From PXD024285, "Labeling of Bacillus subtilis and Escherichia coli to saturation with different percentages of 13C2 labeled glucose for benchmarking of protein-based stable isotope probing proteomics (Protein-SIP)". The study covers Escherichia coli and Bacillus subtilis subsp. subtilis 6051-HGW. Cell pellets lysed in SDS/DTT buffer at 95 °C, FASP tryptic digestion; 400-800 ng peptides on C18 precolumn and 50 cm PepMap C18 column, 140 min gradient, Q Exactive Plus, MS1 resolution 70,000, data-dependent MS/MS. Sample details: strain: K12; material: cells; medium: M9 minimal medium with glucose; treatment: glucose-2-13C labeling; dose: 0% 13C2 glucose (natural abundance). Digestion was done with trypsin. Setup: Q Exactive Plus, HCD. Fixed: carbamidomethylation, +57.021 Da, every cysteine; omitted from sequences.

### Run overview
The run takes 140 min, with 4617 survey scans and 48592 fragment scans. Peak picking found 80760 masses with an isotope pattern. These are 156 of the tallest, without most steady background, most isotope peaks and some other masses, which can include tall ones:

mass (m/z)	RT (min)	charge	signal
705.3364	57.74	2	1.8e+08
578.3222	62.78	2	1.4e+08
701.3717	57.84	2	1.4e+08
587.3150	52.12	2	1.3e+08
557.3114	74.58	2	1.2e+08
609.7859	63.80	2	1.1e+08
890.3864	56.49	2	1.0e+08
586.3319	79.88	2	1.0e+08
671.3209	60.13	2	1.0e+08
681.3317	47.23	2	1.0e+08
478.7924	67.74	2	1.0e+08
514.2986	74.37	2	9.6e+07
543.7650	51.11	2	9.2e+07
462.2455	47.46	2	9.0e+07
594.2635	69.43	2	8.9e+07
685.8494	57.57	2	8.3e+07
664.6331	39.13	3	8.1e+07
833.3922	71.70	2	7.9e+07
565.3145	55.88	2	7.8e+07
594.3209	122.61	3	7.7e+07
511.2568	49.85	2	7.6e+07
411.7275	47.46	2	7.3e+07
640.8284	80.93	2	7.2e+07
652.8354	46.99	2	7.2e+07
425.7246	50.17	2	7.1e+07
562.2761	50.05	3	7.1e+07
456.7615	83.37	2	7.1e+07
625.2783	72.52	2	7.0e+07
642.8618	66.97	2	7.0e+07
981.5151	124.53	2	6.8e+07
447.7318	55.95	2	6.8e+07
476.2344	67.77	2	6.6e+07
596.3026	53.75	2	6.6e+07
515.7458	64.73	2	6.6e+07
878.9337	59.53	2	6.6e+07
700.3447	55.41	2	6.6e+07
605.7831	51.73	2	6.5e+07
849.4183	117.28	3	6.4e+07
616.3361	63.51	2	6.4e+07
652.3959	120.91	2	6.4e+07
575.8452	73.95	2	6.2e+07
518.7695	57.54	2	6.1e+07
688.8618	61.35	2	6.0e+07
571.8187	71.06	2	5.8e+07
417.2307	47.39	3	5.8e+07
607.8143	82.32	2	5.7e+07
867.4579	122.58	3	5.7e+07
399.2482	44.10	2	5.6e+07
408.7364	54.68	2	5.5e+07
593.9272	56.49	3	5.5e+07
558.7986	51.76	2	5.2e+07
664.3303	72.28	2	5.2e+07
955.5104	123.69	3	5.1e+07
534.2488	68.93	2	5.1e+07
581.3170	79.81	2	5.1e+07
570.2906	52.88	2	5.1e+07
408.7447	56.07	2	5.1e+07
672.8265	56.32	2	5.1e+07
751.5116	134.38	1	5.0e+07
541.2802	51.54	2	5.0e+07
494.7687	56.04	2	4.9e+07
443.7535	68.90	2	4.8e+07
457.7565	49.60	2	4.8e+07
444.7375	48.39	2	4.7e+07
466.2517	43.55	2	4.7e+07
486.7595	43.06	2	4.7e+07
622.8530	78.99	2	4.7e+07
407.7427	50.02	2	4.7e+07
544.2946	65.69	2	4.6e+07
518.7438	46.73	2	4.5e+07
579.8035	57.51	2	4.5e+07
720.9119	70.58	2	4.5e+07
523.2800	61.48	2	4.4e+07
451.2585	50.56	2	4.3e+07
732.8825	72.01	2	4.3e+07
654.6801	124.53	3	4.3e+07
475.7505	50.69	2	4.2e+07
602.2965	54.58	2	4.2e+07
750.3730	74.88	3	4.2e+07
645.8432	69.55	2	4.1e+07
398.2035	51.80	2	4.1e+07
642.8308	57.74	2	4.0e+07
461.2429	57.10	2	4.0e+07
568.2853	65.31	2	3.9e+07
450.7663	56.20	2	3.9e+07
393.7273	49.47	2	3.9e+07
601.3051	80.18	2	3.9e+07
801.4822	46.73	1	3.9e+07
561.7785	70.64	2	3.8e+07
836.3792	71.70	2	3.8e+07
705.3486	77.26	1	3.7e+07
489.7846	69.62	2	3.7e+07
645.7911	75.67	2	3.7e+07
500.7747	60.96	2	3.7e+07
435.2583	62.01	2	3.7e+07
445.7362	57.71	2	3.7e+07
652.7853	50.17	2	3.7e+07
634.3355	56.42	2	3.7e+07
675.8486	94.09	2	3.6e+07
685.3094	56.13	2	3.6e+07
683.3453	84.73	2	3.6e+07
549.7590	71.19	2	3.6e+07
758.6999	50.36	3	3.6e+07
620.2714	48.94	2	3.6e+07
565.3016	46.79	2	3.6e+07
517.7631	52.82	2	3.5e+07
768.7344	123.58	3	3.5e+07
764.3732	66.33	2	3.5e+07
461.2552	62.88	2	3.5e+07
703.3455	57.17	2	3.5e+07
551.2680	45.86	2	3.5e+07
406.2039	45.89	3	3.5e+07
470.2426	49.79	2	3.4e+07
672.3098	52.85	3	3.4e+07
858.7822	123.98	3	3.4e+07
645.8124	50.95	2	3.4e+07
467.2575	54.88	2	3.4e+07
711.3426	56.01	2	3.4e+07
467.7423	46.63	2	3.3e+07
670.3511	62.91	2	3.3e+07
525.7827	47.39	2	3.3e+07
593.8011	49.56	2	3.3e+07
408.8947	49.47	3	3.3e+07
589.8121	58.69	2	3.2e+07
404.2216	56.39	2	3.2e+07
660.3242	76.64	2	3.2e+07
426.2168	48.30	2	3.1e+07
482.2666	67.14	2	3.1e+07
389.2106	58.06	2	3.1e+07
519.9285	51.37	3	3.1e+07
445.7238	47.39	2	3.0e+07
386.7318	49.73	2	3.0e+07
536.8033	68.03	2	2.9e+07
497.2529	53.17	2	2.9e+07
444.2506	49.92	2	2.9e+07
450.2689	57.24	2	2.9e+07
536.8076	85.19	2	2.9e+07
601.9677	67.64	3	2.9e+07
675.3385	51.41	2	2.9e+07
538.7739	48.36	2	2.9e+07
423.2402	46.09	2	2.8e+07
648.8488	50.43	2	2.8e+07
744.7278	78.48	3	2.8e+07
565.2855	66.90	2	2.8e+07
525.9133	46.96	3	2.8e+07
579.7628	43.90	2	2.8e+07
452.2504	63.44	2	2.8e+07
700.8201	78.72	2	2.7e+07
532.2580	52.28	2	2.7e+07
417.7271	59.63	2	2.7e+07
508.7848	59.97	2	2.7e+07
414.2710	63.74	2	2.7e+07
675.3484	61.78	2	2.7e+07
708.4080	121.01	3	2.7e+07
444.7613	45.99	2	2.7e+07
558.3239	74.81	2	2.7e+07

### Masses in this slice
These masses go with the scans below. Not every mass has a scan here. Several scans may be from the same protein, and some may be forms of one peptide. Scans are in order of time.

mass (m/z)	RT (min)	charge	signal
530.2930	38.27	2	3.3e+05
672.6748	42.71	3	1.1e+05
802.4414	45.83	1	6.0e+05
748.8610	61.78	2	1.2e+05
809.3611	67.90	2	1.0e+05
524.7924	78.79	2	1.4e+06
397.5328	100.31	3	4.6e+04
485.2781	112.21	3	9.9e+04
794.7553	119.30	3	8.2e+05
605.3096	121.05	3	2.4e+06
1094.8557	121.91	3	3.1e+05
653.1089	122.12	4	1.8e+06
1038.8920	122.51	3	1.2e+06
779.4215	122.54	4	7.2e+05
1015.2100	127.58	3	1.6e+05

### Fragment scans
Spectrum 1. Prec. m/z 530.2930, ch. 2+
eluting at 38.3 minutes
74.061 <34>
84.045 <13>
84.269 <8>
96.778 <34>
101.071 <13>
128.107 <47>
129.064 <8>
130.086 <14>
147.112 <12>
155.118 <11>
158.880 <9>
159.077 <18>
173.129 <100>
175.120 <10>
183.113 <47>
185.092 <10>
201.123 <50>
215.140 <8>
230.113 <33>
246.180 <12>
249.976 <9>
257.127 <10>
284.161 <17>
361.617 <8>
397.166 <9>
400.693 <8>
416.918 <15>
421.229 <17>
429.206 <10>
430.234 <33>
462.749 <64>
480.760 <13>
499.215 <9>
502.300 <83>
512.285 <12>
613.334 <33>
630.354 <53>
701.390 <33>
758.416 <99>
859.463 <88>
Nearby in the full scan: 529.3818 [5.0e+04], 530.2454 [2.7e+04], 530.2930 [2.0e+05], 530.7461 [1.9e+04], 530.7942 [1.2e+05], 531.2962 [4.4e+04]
Interpreted peaks:
147.112 y1
246.180 y2
502.300 y5
630.354 y6
701.390 y7
758.416 y8
859.463 y9
480.760 y10^2
201.123 b2
430.234 b5
130.086 y1-NH3
613.334 y6-NH3
421.229 y9-H2O^2
183.113 b2-H2O
284.161 b3-H2O
173.129 a2
129.064 int. GA
159.077 int. TG
230.113 int. TGA
257.127 int. GAQ
74.061 imm(T)
84.045 imm(Q-NH3)
101.071 imm(Q)
Best match: VTTGAQGAQVK, very strong

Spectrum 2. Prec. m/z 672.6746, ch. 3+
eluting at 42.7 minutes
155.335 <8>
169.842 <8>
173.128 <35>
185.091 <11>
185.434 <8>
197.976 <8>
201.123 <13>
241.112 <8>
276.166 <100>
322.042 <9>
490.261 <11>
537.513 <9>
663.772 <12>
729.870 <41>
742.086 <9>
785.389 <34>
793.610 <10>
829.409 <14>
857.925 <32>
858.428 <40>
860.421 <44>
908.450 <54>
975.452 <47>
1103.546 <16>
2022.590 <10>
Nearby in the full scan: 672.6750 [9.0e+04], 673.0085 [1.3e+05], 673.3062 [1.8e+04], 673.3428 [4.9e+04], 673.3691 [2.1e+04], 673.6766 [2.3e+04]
Interpreted peaks:
276.166 y2
490.261 y4
860.421 y7
975.452 y8
1103.546 y9
729.870 y13^2
829.409 y15^2
857.925 y16^2
908.450 y17^2
201.123 b2
785.389 y14-NH3^2
173.128 a2
858.428 y16^2 isotope
Best match: VTTGAQGAQVKN(deam)NQQVDTR, strong

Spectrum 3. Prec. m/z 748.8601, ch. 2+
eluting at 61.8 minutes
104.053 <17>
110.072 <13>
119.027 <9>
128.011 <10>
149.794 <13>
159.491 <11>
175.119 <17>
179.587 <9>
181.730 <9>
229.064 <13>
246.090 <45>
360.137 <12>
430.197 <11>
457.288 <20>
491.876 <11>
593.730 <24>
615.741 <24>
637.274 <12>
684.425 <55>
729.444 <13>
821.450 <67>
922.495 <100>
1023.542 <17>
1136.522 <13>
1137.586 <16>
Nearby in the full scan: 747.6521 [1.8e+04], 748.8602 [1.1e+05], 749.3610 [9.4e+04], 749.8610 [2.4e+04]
Interpreted peaks:
175.119 y1
821.450 y7
922.495 y8
1023.542 y9
1137.586 y10
246.090 b2
360.137 b3
229.064 b2-NH3
104.053 imm(M)
Best match: MNNNTTAPTYTLR, very strong

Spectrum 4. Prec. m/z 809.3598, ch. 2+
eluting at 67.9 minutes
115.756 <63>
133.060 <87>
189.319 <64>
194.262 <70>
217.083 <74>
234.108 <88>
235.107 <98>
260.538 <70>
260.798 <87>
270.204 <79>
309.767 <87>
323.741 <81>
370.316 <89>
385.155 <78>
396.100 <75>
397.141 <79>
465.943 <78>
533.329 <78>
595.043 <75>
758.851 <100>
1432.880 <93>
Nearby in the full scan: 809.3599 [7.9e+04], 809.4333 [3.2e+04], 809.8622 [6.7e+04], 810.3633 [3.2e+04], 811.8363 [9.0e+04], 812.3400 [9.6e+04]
Interpreted peaks: none made
Best match: not identified

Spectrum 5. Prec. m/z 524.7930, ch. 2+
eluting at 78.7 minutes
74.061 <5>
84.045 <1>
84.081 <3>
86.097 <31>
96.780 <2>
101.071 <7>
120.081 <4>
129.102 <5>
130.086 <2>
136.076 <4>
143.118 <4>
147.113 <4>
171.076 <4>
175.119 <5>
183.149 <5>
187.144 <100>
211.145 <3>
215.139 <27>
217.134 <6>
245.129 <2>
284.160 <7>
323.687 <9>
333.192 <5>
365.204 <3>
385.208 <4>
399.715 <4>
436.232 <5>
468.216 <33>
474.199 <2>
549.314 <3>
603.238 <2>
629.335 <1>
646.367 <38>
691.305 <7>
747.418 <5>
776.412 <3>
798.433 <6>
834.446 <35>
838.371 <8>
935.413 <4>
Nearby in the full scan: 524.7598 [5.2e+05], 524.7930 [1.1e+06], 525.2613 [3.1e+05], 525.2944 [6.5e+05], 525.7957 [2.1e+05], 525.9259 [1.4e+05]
Interpreted peaks:
175.119 y1
436.232 y3
549.314 y4
646.367 y5
323.687 y5^2
747.418 y6
834.446 y7
215.139 b2
629.335 y5-NH3
365.204 y6-H2O^2
284.160 b3-H2O
385.208 b4-H2O
74.061 a1
187.144 a2
183.149 int. PL-CO
211.145 int. PL
86.097 imm(L/I)
120.081 imm(F)
Best match: TLSTPLFNR, very strong

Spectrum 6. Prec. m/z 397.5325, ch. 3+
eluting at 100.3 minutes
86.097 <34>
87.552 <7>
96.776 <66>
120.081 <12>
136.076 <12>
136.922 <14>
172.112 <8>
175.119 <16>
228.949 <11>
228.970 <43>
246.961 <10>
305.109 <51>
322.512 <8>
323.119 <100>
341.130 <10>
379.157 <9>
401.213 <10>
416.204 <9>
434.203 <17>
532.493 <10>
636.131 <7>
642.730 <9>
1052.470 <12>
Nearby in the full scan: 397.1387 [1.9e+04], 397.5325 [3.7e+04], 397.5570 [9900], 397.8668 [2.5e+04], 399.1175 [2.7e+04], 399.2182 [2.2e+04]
Interpreted peaks: none made
Best match: none found

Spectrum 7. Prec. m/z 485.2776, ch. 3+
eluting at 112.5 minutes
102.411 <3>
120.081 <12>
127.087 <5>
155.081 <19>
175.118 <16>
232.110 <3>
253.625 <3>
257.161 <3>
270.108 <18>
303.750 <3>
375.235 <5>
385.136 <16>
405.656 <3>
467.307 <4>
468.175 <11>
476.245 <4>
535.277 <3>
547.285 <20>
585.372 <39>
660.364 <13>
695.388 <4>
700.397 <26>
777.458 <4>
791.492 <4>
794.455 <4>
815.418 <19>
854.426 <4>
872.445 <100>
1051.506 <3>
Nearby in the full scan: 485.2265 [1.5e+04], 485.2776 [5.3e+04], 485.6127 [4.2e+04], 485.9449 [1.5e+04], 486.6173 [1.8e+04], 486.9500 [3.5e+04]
Interpreted peaks: none made
Best match: no confident match

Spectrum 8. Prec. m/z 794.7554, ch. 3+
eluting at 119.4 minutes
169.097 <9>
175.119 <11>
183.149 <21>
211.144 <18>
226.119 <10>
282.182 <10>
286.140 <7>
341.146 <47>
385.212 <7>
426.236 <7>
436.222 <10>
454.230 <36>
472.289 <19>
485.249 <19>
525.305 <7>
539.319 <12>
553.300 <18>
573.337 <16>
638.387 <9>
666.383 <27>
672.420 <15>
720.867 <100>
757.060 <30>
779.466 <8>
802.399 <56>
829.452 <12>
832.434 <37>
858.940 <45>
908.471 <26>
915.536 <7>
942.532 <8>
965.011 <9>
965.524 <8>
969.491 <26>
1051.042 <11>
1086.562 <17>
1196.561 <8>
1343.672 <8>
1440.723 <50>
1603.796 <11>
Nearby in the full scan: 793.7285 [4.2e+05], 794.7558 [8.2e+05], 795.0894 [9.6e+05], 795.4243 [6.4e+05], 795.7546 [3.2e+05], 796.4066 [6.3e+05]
Interpreted peaks:
175.119 y1
472.289 y4
573.337 y5
832.434 y7
969.491 y8
485.249 y8^2
1343.672 y12
1440.723 y13
720.867 y13^2
1603.796 y14
802.399 y14^2
858.940 y15^2
908.471 y16^2
965.011 y17^2
1051.042 y19^2
1086.562 y20^2
757.060 y21^3
211.144 b2
282.182 b3
454.230 b5
666.383 b7
779.466 b8
942.532 b9
436.222 b5-H2O
183.149 a2
426.236 a5
638.387 a7
169.097 int. PA
226.119 int. PAG
286.140 int. GDL
341.146 int. PAGD
553.300 int. PAGDLV
Best match: LPAGDLVLYPSSSLHCVTPVTR, very strong

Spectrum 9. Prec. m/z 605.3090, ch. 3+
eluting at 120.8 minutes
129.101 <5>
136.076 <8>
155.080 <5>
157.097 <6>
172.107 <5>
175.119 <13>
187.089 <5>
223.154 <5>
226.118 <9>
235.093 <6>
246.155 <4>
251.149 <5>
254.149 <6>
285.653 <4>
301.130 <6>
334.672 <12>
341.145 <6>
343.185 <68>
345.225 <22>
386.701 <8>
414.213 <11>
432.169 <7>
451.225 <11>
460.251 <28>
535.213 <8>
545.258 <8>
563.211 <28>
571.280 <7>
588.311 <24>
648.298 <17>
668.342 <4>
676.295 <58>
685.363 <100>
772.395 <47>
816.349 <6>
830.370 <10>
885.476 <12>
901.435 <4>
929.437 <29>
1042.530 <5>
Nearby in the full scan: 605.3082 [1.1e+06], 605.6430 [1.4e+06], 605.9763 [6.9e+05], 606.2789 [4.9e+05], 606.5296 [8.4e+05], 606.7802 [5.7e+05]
Interpreted peaks:
175.119 y1
246.155 y2
345.225 y3
460.251 y4
588.311 y5
685.363 y6
343.185 y6^2
772.395 y7
386.701 y7^2
885.476 y8
563.211 b4
676.295 b5
830.370 b7
929.437 b8
1042.530 b9
571.280 y5-NH3
285.653 y5-H2O^2
668.342 y6-NH3
334.672 y6-NH3^2
235.093 a2
535.213 a4
648.298 a5
129.101 int. GV-CO
155.080 int. PG
157.097 int. GV
223.154 int. HI-CO
226.118 int. PQ
251.149 int. HI
254.149 int. PGV
301.130 int. YH
341.145 int. PQD
414.213 int. YHI
432.169 int. MYH
545.258 int. MYHI
136.076 imm(Y)
Best match: MMYHIPGVLSPQDVAR, very strong

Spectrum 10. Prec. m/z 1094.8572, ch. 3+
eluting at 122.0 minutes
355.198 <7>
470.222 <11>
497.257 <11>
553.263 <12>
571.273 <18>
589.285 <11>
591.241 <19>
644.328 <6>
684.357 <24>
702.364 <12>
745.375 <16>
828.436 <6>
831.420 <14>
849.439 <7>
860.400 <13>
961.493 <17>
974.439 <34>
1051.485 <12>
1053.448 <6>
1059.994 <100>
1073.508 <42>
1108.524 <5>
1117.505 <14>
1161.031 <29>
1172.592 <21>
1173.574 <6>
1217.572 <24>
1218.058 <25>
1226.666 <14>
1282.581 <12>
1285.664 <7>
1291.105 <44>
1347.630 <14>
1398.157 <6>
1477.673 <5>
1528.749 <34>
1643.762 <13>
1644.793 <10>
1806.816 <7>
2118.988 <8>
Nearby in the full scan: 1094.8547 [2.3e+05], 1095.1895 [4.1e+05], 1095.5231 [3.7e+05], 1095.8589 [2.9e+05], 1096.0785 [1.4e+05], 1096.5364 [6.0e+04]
Interpreted peaks:
497.257 y4
644.328 y5
745.375 y6
860.400 y7
974.439 y8
1073.508 y9
1172.592 y10
1285.664 y11
1528.749 y14
1643.762 y15
1806.816 y16
2118.988 y19
1059.994 y19^2
1117.505 y20^2
1161.031 y21^2
1217.572 y22^2
1291.105 y23^2
1347.630 y24^2
1398.157 y25^2
589.285 b6
702.364 b7
849.439 b8
1051.485 y19-NH3^2
1108.524 y20-H2O^2
1282.581 y23-NH3^2
470.222 b5-H2O
571.273 b6-H2O
684.357 b7-H2O
831.420 b8-H2O
591.241 int. PQSYD
Best match: TDLSATLFLSDPQSYDGGELVVNDTFGQHR, very strong

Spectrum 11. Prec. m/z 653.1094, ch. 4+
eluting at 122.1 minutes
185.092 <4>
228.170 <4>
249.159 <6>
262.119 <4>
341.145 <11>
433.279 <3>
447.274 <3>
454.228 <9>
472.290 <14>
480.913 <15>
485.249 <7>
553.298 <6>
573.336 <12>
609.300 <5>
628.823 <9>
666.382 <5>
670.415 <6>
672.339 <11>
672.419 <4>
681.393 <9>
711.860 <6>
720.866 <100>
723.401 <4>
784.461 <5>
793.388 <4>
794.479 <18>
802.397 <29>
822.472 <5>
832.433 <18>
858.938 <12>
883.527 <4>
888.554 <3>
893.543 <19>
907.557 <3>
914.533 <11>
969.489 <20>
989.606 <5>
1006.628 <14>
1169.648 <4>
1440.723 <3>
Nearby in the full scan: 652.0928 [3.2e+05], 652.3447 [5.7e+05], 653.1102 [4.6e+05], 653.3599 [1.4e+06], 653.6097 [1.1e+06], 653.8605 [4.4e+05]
Relative to scan 8, the neutral mass is about 227.16 Da heavier. Recurring here: that scan's y5, y7, y8, y8^2, y13, y13^2, y14^2 and y15^2. Shifted by that mass: scan 8's b5 to 681.393 (b7 here), b7 to 893.543 (b9 here), b8 to 1006.628 (b10 here).
Interpreted peaks:
472.290 y4
573.336 y5
832.433 y7
969.489 y8
485.249 y8^2
628.823 y11^2
672.339 y12^2
1440.723 y13
720.866 y13^2
480.913 y13^3
802.397 y14^2
858.938 y15^2
228.170 b2
681.393 b7
794.479 b8
893.543 b9
447.274 b9^2
1006.628 b10
711.860 y13-H2O^2
793.388 y14-H2O^2
989.606 b10-NH3
185.092 int. PS
341.145 int. PAGD
454.228 int. PAGDL
553.298 int. PAGDLV
609.300 int. PSSSLH
Best match: VKLPAGDLVLYPSSSLHCVTPVTR, very strong

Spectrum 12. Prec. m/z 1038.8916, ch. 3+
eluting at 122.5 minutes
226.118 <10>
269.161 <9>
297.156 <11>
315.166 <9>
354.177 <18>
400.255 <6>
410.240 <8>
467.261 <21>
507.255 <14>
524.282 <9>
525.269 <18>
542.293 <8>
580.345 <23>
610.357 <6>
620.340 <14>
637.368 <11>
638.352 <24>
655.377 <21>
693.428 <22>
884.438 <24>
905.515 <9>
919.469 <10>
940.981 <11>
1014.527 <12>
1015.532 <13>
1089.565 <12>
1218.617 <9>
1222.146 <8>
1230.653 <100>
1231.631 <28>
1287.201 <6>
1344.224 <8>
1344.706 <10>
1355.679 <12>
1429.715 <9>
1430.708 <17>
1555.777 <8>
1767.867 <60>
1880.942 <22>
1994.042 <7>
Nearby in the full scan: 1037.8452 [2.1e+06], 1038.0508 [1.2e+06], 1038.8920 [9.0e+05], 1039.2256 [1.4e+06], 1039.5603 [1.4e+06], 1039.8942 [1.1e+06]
Interpreted peaks:
919.469 y8
1089.565 y10
1218.617 y11
1355.679 y12
1555.777 y14
1767.867 y16
884.438 y16^2
1880.942 y17
940.981 y17^2
1994.042 y18
1230.653 y22^2
1287.201 y23^2
1344.224 y24^2
315.166 b4
542.293 b6
655.377 b7
1014.527 y9-H2O
1015.532 y9-NH3
1222.146 y22-NH3^2
297.156 b4-H2O
410.240 b5-H2O
524.282 b6-H2O
525.269 b6-NH3
637.368 b7-H2O
638.352 b7-NH3
226.118 int. PQ
354.177 int. PQQ
467.261 int. IPQQ
580.345 int. PQQLI
693.428 int. PQQLIL
Best match: GGTVLNIPQQLILPDTVHEGIVINSAEMR, strong

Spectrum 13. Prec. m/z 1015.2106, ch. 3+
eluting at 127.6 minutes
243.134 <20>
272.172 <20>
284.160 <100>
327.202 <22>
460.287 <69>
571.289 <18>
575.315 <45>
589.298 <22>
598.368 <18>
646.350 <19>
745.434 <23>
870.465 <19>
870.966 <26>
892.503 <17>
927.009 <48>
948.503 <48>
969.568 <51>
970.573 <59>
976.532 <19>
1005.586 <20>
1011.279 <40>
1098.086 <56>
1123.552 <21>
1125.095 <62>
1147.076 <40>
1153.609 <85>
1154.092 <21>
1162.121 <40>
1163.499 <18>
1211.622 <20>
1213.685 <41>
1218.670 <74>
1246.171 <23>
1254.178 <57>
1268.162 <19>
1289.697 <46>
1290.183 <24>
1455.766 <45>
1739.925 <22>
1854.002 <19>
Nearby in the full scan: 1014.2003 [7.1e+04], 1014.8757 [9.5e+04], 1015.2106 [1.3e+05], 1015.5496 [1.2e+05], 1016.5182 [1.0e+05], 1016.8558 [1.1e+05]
Interpreted peaks:
272.172 y2
598.368 y6
745.434 y7
892.503 y8
1005.586 y9
1213.685 y11
1455.766 y13
1739.925 y16
870.465 y16^2
927.009 y17^2
976.532 y18^2
1098.086 y20^2
1162.121 y21^2
1218.670 y22^2
1254.178 y23^2
1289.697 y24^2
1153.609 y21-NH3^2
284.160 b3-H2O
589.298 b6-H2O
327.202 int. VLN
870.966 y16^2 isotope
Best match: STLYAALQNEVLNAVNQHALFFAAALPR via the M+1 peak, very strong

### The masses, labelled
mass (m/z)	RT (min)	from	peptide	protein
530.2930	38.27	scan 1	VTTGAQGAQVK	ybiX
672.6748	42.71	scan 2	VTTGAQGAQVKN(deam)NQQVDTR	ybiX
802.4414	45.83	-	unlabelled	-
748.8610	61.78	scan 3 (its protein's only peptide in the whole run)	MNNNTTAPTYTLR	wecG (rests on one peptide)
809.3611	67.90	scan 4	unlabelled	-
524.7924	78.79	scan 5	TLSTPLFNR	ybiX
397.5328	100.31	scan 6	unlabelled	-
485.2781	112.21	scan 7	unlabelled	-
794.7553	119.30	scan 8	LPAGDLVLYPSSSLHCVTPVTR	ybiX
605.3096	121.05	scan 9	MMYHIPGVLSPQDVAR	ybiX
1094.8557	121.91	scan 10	TDLSATLFLSDPQSYDGGELVVNDTFGQHR	ybiX
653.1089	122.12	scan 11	VKLPAGDLVLYPSSSLHCVTPVTR	ybiX
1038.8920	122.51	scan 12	GGTVLNIPQQLILPDTVHEGIVINSAEMR	ybiS
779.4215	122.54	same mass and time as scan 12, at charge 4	GGTVLNIPQQLILPDTVHEGIVINSAEMR	ybiS
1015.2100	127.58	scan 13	STLYAALQNEVLNAVNQHALFFAAALPR via the M+1 peak	ybiX

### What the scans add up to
- Scans 1, 2, 5, 8, 9, 10, 11 and 13: 8 peptides of PKHD-type hydroxylase YbiX (ybiX, P75779). These scans cover residues 1-16, 31-86 and 112-165 of its 225 residues.